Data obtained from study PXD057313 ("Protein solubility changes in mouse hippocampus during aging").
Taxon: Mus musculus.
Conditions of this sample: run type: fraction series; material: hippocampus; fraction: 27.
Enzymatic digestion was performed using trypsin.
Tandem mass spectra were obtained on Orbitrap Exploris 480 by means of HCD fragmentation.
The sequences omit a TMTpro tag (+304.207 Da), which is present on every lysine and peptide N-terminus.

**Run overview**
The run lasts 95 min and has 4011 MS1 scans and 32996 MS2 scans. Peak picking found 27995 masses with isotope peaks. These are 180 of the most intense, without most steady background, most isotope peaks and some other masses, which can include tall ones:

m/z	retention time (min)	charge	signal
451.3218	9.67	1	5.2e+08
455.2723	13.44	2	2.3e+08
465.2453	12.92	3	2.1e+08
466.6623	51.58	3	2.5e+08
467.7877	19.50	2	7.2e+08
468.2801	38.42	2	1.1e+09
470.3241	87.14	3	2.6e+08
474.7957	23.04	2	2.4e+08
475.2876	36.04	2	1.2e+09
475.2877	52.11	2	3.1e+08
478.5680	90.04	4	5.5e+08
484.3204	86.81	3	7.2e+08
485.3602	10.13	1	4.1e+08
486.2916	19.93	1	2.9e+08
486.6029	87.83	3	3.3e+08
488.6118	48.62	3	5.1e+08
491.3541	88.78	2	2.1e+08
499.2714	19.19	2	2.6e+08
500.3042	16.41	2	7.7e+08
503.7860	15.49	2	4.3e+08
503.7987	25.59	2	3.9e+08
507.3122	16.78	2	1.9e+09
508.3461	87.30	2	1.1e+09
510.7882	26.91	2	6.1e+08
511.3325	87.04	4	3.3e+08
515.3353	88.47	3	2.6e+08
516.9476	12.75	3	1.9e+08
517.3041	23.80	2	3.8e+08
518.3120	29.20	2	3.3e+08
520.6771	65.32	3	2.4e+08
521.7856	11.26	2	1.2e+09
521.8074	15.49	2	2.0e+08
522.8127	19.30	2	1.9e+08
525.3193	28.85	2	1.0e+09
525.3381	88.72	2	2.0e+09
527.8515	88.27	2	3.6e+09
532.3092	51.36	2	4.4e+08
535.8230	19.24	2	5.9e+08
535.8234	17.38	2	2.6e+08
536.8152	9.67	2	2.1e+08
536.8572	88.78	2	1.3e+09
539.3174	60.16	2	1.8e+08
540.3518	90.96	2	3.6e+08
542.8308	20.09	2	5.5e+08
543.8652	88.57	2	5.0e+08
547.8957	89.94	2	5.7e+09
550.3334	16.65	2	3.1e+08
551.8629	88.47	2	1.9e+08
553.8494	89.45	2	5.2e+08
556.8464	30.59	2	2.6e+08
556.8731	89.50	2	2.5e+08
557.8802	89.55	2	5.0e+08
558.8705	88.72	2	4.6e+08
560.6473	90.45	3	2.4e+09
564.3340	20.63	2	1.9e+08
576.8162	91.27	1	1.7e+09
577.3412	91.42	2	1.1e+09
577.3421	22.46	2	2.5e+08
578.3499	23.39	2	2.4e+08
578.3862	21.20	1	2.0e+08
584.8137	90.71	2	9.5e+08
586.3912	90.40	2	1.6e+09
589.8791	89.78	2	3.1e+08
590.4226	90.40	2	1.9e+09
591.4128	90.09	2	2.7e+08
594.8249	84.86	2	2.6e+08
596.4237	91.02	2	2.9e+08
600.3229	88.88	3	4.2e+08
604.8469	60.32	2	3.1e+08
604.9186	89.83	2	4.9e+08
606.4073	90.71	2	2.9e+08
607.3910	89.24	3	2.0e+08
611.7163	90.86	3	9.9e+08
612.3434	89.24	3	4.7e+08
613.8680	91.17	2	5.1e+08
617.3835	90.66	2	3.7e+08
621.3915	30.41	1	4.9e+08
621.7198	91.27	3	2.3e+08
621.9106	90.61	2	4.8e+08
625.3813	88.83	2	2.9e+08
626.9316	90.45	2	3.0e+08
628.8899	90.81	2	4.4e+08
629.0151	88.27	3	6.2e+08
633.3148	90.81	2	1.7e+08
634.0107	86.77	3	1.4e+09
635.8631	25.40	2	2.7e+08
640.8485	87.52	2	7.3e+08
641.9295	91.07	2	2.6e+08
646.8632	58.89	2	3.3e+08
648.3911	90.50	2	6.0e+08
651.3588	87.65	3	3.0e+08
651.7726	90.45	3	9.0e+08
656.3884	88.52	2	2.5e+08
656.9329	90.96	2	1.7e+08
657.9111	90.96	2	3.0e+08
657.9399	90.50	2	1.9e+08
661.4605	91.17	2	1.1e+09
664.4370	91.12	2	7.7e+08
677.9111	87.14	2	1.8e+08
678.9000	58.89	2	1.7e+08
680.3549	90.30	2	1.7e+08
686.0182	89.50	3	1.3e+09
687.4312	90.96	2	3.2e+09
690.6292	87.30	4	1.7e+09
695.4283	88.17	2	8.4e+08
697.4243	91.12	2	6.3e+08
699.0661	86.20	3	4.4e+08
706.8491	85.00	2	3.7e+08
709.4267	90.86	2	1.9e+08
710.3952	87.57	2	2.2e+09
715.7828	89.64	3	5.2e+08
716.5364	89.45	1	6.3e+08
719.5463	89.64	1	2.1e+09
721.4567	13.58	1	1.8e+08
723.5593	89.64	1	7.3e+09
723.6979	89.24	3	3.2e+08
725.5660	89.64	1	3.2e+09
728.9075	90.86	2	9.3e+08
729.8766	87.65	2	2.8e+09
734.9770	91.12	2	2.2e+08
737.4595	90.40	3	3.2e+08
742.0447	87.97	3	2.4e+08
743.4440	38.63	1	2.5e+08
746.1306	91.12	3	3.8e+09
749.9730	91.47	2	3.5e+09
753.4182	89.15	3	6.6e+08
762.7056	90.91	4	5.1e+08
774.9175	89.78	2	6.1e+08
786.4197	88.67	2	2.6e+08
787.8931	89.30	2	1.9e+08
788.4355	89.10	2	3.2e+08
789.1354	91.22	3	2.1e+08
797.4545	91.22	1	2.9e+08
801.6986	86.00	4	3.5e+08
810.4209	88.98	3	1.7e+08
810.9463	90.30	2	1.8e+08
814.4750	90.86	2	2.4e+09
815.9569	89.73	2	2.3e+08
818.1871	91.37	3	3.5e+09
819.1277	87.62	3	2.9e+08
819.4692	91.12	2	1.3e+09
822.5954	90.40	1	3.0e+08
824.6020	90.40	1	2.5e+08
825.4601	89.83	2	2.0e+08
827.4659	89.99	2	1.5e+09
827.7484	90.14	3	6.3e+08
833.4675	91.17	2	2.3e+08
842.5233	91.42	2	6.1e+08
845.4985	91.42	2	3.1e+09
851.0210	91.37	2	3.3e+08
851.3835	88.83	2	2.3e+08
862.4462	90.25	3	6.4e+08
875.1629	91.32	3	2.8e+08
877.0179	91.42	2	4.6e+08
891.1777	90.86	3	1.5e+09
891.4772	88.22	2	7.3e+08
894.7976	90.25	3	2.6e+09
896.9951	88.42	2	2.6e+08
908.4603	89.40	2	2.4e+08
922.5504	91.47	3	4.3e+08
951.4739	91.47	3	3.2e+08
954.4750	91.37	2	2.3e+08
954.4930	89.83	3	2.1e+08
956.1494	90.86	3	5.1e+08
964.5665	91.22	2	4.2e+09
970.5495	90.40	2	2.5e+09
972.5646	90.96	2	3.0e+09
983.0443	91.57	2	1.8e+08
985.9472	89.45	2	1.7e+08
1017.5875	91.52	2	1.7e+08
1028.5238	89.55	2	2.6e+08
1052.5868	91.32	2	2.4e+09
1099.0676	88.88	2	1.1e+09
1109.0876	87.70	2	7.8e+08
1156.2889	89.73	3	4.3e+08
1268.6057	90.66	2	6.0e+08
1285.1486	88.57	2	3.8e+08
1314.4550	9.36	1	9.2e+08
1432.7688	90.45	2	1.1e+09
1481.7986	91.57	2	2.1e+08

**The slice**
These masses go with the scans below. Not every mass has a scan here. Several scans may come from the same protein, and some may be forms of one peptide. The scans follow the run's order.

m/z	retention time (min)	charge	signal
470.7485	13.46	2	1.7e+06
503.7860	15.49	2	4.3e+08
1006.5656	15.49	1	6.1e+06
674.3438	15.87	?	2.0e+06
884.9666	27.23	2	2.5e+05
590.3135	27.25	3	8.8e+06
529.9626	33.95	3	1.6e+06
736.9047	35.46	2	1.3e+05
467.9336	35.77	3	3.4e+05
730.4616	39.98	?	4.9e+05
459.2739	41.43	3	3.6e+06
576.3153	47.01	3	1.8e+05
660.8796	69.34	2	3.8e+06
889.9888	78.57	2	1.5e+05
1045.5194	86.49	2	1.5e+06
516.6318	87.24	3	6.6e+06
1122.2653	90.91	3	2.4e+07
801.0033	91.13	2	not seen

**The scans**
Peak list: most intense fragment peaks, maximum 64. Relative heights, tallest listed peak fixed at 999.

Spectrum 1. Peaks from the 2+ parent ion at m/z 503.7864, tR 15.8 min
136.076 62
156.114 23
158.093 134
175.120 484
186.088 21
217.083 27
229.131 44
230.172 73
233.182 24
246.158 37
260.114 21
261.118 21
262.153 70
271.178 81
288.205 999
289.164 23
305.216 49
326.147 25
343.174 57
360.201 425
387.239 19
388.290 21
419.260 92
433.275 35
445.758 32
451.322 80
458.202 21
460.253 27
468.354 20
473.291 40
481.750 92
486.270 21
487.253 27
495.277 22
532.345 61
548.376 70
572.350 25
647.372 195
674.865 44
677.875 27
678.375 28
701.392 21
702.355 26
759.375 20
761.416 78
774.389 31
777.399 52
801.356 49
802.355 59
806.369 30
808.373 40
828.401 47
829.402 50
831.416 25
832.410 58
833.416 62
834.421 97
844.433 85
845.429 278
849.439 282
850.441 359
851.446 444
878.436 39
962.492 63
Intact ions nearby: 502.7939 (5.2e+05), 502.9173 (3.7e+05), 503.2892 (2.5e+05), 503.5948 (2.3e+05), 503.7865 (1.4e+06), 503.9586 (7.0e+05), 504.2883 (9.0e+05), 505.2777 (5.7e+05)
Call: GGLDNAR (high)
From: Glutamine synthetase (Glul, P15105)
Peak assignments: {"y(1)": 175.120, "y(2)": 246.158, "y(3)": 360.201, "b(2)": 419.260, "b(3)": 532.345, "b(4)": 647.372, "b(5)": 761.416, "y(1)-NH3": 158.093, "y(2)-NH3": 229.131, "y(3)-NH3": 343.174, "y(4)-NH3": 458.202, "p-NH3 2+": 495.277, "intact tag": 305.216}

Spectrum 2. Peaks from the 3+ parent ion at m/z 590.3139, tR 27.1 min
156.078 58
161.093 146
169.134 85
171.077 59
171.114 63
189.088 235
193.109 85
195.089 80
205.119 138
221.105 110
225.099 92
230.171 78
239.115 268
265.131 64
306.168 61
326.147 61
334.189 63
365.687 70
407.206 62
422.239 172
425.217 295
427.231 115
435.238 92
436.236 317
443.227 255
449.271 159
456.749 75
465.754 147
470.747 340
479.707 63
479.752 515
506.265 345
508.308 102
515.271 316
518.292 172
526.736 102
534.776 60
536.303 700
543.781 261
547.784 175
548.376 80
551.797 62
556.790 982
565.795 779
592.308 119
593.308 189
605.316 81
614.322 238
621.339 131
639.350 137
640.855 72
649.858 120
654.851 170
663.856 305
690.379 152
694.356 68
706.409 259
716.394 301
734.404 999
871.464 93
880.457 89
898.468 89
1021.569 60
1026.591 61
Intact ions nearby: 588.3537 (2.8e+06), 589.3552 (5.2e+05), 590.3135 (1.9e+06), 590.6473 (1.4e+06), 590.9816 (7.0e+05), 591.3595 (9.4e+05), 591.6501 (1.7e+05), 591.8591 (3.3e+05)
Call: GSSPTHSATPVHTSV (high)
From: Phosphatidylinositol-3-phosphate phosphatase MTMR1 (Mtmr1, Q9Z2C4)
Peak assignments: {"y(2)": 205.119, "y(3)": 306.168, "y(4)": 443.227, "y(6)": 639.350, "y(9)": 898.468, "b(2)": 449.271, "b(3)": 536.303, "b(5)": 734.404, "b(6)": 871.464, "b(6) 2+": 436.236, "b(7) 2+": 479.752, "b(8) 2+": 515.271, "b(9) 2+": 565.795, "b(10) 2+": 614.322, "b(11) 2+": 663.856, "y(4)-H2O": 425.217, "y(6)-H2O": 621.339, "y(9)-H2O": 880.457, "b(3)-H2O": 518.292, "b(5)-H2O": 716.394, "b(6)-H2O 2+": 427.231, "b(7)-H2O 2+": 470.747, "b(8)-H2O 2+": 506.265, "b(9)-H2O 2+": 556.790, "b(10)-H2O 2+": 605.316, "b(11)-H2O 2+": 654.851, "a(3)": 508.308, "a(5)": 706.409, "internal TS-CO": 161.093, "internal TS-H2O": 171.077, "internal TS": 189.088, "internal TH-H2O": 221.105, "internal HS": 225.099, "internal TH": 239.115, "internal THS": 326.147, "internal PVH": 334.189, "internal TPVH": 435.238}

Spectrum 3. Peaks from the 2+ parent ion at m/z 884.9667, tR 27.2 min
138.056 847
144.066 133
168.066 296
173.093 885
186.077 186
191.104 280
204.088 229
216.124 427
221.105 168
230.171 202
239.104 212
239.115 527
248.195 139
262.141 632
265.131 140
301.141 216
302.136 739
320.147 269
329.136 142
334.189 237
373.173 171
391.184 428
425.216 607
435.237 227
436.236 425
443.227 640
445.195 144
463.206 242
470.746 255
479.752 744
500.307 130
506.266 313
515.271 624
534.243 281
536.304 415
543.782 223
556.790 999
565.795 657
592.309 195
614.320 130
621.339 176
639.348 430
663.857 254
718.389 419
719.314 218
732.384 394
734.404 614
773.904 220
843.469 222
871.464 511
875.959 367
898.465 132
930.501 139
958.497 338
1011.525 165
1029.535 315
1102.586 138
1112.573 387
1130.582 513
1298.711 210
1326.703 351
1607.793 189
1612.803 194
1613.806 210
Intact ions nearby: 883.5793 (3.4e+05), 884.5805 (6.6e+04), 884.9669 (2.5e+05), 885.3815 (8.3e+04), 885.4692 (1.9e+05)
The same neutral mass as scan 2, at another charge and at about the same time. Shared peaks include scan 2's b(7) 2+, b(8) 2+, b(9) 2+, b(10) 2+, b(11) 2+, y(4), y(6) and y(9).
Call: GSSPTHSATPVHTSV (high)
From: Phosphatidylinositol-3-phosphate phosphatase MTMR1 (Mtmr1, Q9Z2C4)
Peak assignments: {"y(4)": 443.227, "y(6)": 639.348, "y(9)": 898.465, "b(3)": 536.304, "b(5)": 734.404, "b(6)": 871.464, "b(7)": 958.497, "b(7) 2+": 479.752, "b(8)": 1029.535, "b(8) 2+": 515.271, "b(9)": 1130.582, "b(9) 2+": 565.795, "b(10) 2+": 614.320, "b(11)": 1326.703, "b(11) 2+": 663.857, "b(12) 2+": 732.384, "y(4)-H2O": 425.216, "y(6)-H2O": 621.339, "b(7)-H2O 2+": 470.746, "b(8)-H2O": 1011.525, "b(8)-H2O 2+": 506.266, "b(9)-H2O": 1112.573, "b(9)-H2O 2+": 556.790, "b(13)-H2O 2+": 773.904, "a(6)": 843.469, "a(7)": 930.501, "a(9)": 1102.586, "a(11)": 1298.711, "p-H2O 2+": 875.959, "internal AT": 173.093, "internal TH-H2O": 221.105, "internal TH": 239.115, "internal PVH": 334.189, "internal SSPT": 373.173, "internal TPVH": 435.237}

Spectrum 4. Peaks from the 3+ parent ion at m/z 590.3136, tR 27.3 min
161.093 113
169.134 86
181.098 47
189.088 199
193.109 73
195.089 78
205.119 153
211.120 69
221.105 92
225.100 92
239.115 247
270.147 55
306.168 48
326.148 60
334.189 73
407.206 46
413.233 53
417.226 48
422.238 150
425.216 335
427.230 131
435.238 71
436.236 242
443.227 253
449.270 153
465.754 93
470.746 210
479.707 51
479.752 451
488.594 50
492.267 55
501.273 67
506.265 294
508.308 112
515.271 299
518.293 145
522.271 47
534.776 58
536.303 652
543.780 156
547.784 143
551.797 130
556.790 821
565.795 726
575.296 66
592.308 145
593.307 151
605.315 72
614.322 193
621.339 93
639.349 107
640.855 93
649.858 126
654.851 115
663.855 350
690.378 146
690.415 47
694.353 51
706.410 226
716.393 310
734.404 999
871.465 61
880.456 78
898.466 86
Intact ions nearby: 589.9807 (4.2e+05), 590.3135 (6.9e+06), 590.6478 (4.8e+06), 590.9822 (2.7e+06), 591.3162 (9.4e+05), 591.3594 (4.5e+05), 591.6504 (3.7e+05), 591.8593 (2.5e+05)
The same neutral mass as scan 3, in a different charge state and at about the same time. Shared peaks include scan 3's b(7) 2+, b(8) 2+, b(9) 2+, b(10) 2+, b(11) 2+, y(4), y(6) and y(9).
Call: GSSPTHSATPVHTSV (high)
From: Phosphatidylinositol-3-phosphate phosphatase MTMR1 (Mtmr1, Q9Z2C4)
Peak assignments: {"y(2)": 205.119, "y(3)": 306.168, "y(4)": 443.227, "y(6)": 639.349, "y(9)": 898.466, "b(2)": 449.270, "b(3)": 536.303, "b(5)": 734.404, "b(6)": 871.465, "b(6) 2+": 436.236, "b(7) 2+": 479.752, "b(8) 2+": 515.271, "b(9) 2+": 565.795, "b(10) 2+": 614.322, "b(11) 2+": 663.855, "y(4)-H2O": 425.216, "y(6)-H2O": 621.339, "y(9)-H2O": 880.456, "b(3)-H2O": 518.293, "b(5)-H2O": 716.393, "b(6)-H2O 2+": 427.230, "b(7)-H2O 2+": 470.746, "b(8)-H2O 2+": 506.265, "b(9)-H2O 2+": 556.790, "b(10)-H2O 2+": 605.315, "b(11)-H2O 2+": 654.851, "a(3)": 508.308, "a(5)": 706.410, "internal TS-CO": 161.093, "internal TS": 189.088, "internal TH-CO": 211.120, "internal TH-H2O": 221.105, "internal HS": 225.100, "internal TH": 239.115, "internal ATP": 270.147, "internal THS": 326.148, "internal PVH": 334.189, "internal TPVH": 435.238, "internal PVHTS": 522.271}

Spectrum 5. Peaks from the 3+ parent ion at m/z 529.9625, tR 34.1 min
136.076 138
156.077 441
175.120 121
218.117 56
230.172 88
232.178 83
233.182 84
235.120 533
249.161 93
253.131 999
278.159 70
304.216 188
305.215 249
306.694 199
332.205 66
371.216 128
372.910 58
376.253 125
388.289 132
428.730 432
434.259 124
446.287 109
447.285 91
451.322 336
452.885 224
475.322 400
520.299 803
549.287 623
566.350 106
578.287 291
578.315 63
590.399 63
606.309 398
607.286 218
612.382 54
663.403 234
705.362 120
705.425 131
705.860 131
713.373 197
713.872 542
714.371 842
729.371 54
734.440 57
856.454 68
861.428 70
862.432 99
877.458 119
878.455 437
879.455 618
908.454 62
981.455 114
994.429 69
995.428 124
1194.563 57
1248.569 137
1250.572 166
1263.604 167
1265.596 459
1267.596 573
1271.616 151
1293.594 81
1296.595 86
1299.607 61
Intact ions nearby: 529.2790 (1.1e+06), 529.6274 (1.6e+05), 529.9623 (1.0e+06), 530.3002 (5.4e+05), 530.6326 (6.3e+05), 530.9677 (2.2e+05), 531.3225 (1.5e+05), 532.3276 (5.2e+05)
Call: EDGPYDRK (high)
From: Sorbin and SH3 domain containing 1 (Sorbs1, A0A5F8MPJ2)
Peak assignments: {"y(1)": 451.322, "y(2) 2+": 304.216, "y(6) 2+": 520.299, "b(1)": 434.259, "b(2)": 549.287, "b(3)": 606.309, "b(6)": 981.455, "y(2)-NH3": 590.399, "y(3)-NH3": 705.425, "a(3)": 578.315, "Imm-Y": 136.076, "intact tag": 305.215}

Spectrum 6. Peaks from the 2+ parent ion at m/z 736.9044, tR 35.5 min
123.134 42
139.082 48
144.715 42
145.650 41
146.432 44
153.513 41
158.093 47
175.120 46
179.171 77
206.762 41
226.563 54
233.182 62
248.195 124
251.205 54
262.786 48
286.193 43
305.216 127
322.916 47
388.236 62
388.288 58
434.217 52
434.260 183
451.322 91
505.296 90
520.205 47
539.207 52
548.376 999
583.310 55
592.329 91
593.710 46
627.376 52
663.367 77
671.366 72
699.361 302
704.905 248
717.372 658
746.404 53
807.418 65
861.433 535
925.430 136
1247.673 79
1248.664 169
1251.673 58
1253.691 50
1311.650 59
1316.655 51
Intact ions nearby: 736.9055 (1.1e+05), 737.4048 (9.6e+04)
Call: EASAM(+15.99)DPK (high)
From: Ribosomal protein S6 kinase delta-1 (Rps6kc1, Q8BLK9)
Peak assignments: {"y(1)": 451.322, "y(2)": 548.376, "b(1)": 434.260, "b(2)": 505.296, "b(3)": 592.329, "b(4)": 663.367, "b(6)": 925.430, "b(5)-CH4SO": 746.404, "b(6)-CH4SO": 861.433, "p-CH4SO 2+": 704.905, "intact tag": 305.216}

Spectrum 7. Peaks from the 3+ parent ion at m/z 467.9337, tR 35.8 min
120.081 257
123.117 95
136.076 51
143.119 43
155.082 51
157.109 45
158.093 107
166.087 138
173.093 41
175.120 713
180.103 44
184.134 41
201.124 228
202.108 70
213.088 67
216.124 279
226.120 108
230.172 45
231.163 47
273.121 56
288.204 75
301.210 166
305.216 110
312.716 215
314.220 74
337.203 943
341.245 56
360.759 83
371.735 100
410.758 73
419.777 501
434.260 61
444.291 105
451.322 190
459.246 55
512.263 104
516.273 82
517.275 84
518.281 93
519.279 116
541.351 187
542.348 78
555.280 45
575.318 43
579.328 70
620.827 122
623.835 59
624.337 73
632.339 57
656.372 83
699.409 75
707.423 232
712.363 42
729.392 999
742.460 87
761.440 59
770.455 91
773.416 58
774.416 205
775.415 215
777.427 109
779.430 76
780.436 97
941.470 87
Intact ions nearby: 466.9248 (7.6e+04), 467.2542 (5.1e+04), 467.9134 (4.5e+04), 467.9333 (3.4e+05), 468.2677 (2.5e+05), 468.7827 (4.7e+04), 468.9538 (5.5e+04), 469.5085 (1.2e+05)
Call: RPDPGALTDR (high)
From: Lysosomal membrane ascorbate-dependent ferrireductase CYB561A3 (Cyb561a3, Q6P1H1)
Peak assignments: {"y(1)": 175.120, "y(5)": 575.318, "y(6)": 632.339, "y(7)": 729.392, "y(9)": 941.470, "b(1) 2+": 231.163, "b(3) 2+": 337.203, "b(4)": 770.455, "y(1)-H2O": 157.109, "y(1)-NH3": 158.093, "y(2)-NH3": 273.121, "y(7)-NH3": 712.363, "b(3)-NH3": 656.372, "a(4)": 742.460, "internal PGA": 226.120, "internal PGALTD": 555.280, "intact tag": 305.216}

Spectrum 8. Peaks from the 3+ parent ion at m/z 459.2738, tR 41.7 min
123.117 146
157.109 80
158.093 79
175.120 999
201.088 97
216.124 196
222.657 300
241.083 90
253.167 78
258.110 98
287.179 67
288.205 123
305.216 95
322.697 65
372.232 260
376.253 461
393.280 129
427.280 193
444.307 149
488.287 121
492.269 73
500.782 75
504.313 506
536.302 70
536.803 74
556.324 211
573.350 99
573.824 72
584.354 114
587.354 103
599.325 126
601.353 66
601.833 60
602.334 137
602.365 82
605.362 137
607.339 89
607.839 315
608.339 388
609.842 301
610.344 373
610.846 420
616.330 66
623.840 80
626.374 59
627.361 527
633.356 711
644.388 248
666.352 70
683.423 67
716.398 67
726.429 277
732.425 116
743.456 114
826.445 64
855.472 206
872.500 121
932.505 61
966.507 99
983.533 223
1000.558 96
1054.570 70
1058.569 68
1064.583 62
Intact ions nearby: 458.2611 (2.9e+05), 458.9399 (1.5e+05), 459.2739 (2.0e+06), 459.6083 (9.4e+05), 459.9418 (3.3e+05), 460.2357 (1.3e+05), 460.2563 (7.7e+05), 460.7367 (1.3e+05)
Call: AQEVAELRR (high)
From: CAP-Gly domain-containing linker protein 1 (Clip1, Q922J3)
Peak assignments: {"y(1)": 175.120, "y(3)": 444.307, "y(3) 2+": 222.657, "y(4)": 573.350, "y(4) 2+": 287.179, "y(5)": 644.388, "y(5) 2+": 322.697, "y(6)": 743.456, "y(6) 2+": 372.232, "y(7)": 872.500, "y(8)": 1000.558, "y(8) 2+": 500.782, "b(1)": 376.253, "b(2)": 504.313, "b(3)": 633.356, "b(4)": 732.425, "b(6)": 932.505, "b(8) 2+": 601.353, "y(1)-H2O": 157.109, "y(1)-NH3": 158.093, "y(3)-NH3": 427.280, "y(4)-NH3": 556.324, "y(5)-H2O": 626.374, "y(5)-NH3": 627.361, "y(6)-NH3": 726.429, "y(7)-NH3": 855.472, "y(8)-NH3": 983.533, "y(8)-NH3 2+": 492.269, "b(3)-NH3": 616.330, "a(3)": 605.362, "internal AE": 201.088, "internal QE": 258.110, "intact tag": 305.216}

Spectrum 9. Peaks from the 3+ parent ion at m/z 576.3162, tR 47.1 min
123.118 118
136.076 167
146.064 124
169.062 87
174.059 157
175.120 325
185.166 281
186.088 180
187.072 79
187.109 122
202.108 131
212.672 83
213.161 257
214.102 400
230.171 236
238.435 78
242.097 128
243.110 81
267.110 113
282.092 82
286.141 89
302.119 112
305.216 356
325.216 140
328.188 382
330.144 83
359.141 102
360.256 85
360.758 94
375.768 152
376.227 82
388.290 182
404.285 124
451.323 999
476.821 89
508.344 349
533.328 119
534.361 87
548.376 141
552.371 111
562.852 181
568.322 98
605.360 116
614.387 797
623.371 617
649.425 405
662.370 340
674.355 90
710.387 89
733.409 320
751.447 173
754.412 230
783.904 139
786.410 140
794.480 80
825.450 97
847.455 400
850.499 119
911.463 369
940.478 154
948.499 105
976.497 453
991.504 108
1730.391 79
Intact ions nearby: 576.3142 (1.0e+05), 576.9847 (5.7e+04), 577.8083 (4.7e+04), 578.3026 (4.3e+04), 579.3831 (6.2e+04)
Call: VEEANEHYK (high)
From: Rho GTPase-activating protein 29 (Arhgap29, Q8CGF1)
Peak assignments: {"y(1)": 451.323, "y(2)": 614.387, "y(3)": 751.447, "y(3) 2+": 376.227, "b(1)": 404.285, "b(2)": 533.328, "b(3)": 662.370, "b(4)": 733.409, "b(5)": 847.455, "b(6)": 976.497, "a(6)": 948.499, "Imm-Y": 136.076, "intact tag": 305.216}

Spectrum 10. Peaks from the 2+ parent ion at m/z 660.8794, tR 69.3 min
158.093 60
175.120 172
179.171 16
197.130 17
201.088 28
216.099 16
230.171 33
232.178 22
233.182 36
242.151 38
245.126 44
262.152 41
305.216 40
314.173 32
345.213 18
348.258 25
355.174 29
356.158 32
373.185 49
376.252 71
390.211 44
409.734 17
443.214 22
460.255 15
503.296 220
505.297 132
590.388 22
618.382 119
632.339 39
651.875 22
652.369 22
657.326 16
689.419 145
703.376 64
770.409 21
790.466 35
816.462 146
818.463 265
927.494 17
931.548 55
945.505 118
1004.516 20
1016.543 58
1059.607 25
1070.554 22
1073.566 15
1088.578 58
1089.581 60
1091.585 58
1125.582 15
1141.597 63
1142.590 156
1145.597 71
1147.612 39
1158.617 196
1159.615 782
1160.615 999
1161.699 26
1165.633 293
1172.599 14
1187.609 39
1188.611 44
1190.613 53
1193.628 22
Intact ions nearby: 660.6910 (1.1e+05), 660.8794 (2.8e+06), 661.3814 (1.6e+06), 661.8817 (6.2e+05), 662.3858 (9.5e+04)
Call: AEIAEIQSR (high)
From: RalA-binding protein 1 (Ralbp1, Q62172)
Peak assignments: {"y(1)": 175.120, "y(2)": 262.152, "y(3)": 390.211, "y(4)": 503.296, "y(5)": 632.339, "y(6)": 703.376, "y(7)": 816.462, "y(8)": 945.505, "b(1)": 376.252, "b(2)": 505.297, "b(3)": 618.382, "b(4)": 689.419, "b(5)": 818.463, "b(6)": 931.548, "b(7)": 1059.607, "y(1)-NH3": 158.093, "y(2)-NH3": 245.126, "y(3)-NH3": 373.185, "y(8)-H2O": 927.494, "a(1)": 348.258, "a(3)": 590.388, "a(5)": 790.466, "p-H2O 2+": 651.875, "p-NH3 2+": 652.369, "internal EIA": 314.173, "internal EIAE": 443.214, "intact tag": 305.216}

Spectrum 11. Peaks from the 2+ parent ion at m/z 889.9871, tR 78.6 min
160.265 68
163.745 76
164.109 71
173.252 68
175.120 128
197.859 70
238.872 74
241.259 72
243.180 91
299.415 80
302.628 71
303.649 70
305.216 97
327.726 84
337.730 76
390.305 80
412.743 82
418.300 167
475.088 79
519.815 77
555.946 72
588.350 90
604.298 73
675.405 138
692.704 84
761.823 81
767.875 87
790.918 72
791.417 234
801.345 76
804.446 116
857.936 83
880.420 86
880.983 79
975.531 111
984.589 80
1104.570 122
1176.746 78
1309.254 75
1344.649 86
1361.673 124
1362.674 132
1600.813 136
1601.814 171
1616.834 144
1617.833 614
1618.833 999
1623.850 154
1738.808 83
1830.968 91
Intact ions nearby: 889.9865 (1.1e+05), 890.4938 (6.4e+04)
Call: LQEESQTATAQLR (fairly high)
From: Signal-induced proliferation-associated 1-like protein 2 (Sipa1l2, Q80TE4)
Peak assignments: {"y(1)": 175.120, "y(5)": 588.350, "y(9)": 975.531, "y(10)": 1104.570, "y(12)": 1361.673, "b(1)": 418.300, "b(3)": 675.405, "b(4)": 804.446, "y(12)-NH3": 1344.649, "a(1)": 390.305, "p-H2O 2+": 880.983, "intact tag": 305.216, "y(12) isotope": 1362.674}

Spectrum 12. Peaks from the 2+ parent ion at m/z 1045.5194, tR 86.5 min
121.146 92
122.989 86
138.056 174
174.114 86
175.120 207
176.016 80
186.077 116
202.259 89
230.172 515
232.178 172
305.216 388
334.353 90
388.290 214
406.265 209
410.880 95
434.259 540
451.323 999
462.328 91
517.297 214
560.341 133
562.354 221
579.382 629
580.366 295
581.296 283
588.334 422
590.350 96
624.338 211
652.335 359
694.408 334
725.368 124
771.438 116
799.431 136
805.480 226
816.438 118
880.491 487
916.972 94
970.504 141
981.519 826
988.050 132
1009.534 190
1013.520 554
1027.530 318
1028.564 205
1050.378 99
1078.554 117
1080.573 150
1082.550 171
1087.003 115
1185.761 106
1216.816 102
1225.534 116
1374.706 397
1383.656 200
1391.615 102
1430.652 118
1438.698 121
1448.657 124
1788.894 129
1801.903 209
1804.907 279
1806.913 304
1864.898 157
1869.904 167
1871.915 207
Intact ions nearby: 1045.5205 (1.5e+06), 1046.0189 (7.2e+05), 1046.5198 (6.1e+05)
Call: EM(+15.99)APNM(+15.99)AEWDQK (high)
From: Isobutyryl-CoA dehydrogenase, mitochondrial (Acad8, Q9D7B6)
Peak assignments: {"y(1)": 451.323, "y(2)": 579.382, "y(3)": 694.408, "y(4)": 880.491, "y(5)": 1009.534, "y(6)": 1080.573, "y(9)": 1438.698, "b(1)": 434.259, "b(2)": 581.296, "b(3)": 652.335, "y(2)-NH3": 562.354, "y(9)-CH4SO": 1374.706, "b(2)-CH4SO": 517.297, "b(3)-CH4SO": 588.334, "b(5)-CH4SO": 799.431, "a(1)": 406.265, "a(3)": 624.338, "p-CH4SO 2+": 1013.520, "intact tag": 305.216}

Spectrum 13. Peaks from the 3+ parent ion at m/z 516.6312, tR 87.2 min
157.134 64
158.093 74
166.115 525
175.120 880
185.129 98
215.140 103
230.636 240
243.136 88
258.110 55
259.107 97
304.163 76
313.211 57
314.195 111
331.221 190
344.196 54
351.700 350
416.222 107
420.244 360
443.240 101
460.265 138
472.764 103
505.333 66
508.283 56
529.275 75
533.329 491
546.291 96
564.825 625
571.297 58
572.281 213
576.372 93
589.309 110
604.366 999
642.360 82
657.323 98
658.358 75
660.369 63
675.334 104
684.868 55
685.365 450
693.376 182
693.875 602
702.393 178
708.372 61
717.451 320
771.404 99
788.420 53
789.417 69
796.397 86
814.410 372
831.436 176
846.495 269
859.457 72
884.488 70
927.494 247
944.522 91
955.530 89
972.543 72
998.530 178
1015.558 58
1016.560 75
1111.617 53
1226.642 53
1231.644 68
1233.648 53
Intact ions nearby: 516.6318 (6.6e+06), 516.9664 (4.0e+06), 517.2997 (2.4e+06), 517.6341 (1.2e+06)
Call: DLAIEIEERR (high)
From: THO complex 5 (Thoc5, A0A0R4J0J6)
Peak assignments: {"y(1)": 175.120, "y(2)": 331.221, "y(2) 2+": 166.115, "y(3)": 460.265, "y(3) 2+": 230.636, "y(4)": 589.309, "y(5)": 702.393, "y(5) 2+": 351.700, "y(6)": 831.436, "y(6) 2+": 416.222, "y(7)": 944.522, "y(7) 2+": 472.764, "y(8)": 1015.558, "y(8) 2+": 508.283, "y(9) 2+": 564.825, "b(1)": 420.244, "b(2)": 533.329, "b(3)": 604.366, "b(4)": 717.451, "b(5)": 846.495, "y(1)-NH3": 158.093, "y(2)-H2O": 313.211, "y(2)-NH3": 314.195, "y(3)-NH3": 443.240, "y(4)-H2O": 571.297, "y(4)-NH3": 572.281, "y(5)-NH3": 685.365, "y(6)-NH3": 814.410, "y(7)-NH3": 927.494, "y(8)-NH3": 998.530, "y(9)-NH3": 1111.617, "a(2)": 505.333, "a(3)": 576.372, "internal LA-CO": 157.134, "internal LA": 185.129, "internal IE-CO": 215.140, "internal IE": 243.136}

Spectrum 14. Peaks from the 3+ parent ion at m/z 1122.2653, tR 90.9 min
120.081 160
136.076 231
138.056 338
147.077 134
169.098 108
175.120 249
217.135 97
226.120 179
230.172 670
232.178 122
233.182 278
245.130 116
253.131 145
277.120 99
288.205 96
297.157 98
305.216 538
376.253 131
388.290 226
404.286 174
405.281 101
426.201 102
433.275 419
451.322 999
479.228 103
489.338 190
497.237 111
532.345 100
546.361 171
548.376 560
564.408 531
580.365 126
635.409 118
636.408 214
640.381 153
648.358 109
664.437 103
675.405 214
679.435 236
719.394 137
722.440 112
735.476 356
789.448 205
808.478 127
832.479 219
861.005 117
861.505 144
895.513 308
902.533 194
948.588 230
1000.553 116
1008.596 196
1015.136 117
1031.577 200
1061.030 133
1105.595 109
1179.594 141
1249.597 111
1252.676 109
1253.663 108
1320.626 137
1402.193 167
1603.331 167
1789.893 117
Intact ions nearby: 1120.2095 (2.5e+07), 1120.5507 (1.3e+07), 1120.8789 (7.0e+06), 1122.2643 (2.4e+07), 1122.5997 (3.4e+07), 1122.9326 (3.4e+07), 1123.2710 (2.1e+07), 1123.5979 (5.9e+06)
Call: QLENLEQQKYDDEDISEDIK (high)
From: V-type proton ATPase subunit H (Atp6v1h, Q8BVE3)
Peak assignments: {"y(1)": 451.322, "y(2)": 564.408, "y(3)": 679.435, "y(4)": 808.478, "y(5)": 895.513, "y(6)": 1008.596, "y(8)": 1252.676, "b(1)": 433.275, "b(2)": 546.361, "b(3)": 675.405, "b(4)": 789.448, "b(5)": 902.533, "b(6)": 1031.577, "a(1)": 405.281, "Imm-Y": 136.076, "intact tag": 305.216}

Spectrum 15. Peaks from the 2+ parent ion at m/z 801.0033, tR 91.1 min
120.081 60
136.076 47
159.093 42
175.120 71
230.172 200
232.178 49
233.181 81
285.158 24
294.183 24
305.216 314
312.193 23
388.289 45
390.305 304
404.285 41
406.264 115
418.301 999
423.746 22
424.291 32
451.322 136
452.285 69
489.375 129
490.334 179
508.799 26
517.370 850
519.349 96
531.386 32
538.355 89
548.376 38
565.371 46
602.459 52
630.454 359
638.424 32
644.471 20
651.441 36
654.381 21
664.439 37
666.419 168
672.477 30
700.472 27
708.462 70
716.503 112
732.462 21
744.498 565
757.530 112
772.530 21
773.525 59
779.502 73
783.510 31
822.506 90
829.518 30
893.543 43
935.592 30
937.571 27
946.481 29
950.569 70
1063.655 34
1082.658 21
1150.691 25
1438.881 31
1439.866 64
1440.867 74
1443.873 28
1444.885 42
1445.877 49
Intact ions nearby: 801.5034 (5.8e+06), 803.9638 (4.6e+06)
Call: TLFINGISK (high)
From: Mechanosensitive cation channel TMEM63B (Tmem63b, Q3TWI9)
Peak assignments: {"y(1)": 451.322, "y(2)": 538.355, "y(3)": 651.441, "y(4)": 708.462, "y(5)": 822.506, "y(6)": 935.592, "y(7)": 1082.658, "b(1)": 406.264, "b(2)": 519.349, "b(3)": 666.419, "b(4)": 779.502, "b(5)": 893.543, "b(6)": 950.569, "b(7)": 1063.655, "b(8)": 1150.691, "a(3)": 638.424, "Imm-F": 120.081, "intact tag": 305.216}

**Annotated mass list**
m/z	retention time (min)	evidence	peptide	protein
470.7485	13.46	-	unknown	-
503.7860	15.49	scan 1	GGLDNAR	Glul
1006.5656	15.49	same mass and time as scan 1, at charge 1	GGLDNAR	Glul
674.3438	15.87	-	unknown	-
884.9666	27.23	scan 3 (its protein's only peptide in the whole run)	GSSPTHSATPVHTSV	Mtmr1 (rests on one peptide)
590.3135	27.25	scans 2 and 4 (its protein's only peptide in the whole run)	GSSPTHSATPVHTSV	Mtmr1 (rests on one peptide)
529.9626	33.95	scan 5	EDGPYDRK	Sorbs1
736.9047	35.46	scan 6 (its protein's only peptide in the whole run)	EASAM(+15.99)DPK	Rps6kc1 (rests on one peptide)
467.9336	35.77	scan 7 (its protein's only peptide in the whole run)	RPDPGALTDR	Cyb561a3 (rests on one peptide)
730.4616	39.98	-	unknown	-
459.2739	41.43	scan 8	AQEVAELRR	Clip1
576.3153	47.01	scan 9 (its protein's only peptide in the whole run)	VEEANEHYK	Arhgap29 (rests on one peptide)
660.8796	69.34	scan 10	AEIAEIQSR	Ralbp1
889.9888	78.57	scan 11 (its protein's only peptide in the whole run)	LQEESQTATAQLR	Sipa1l2 (rests on one peptide)
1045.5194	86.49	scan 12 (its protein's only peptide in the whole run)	EM(+15.99)APNM(+15.99)AEWDQK	Acad8 (rests on one peptide)
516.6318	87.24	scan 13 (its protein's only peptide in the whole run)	DLAIEIEERR	Thoc5 (rests on one peptide)
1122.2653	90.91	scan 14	QLENLEQQKYDDEDISEDIK	Atp6v1h
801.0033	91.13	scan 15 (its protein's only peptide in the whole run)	TLFINGISK	Tmem63b (rests on one peptide)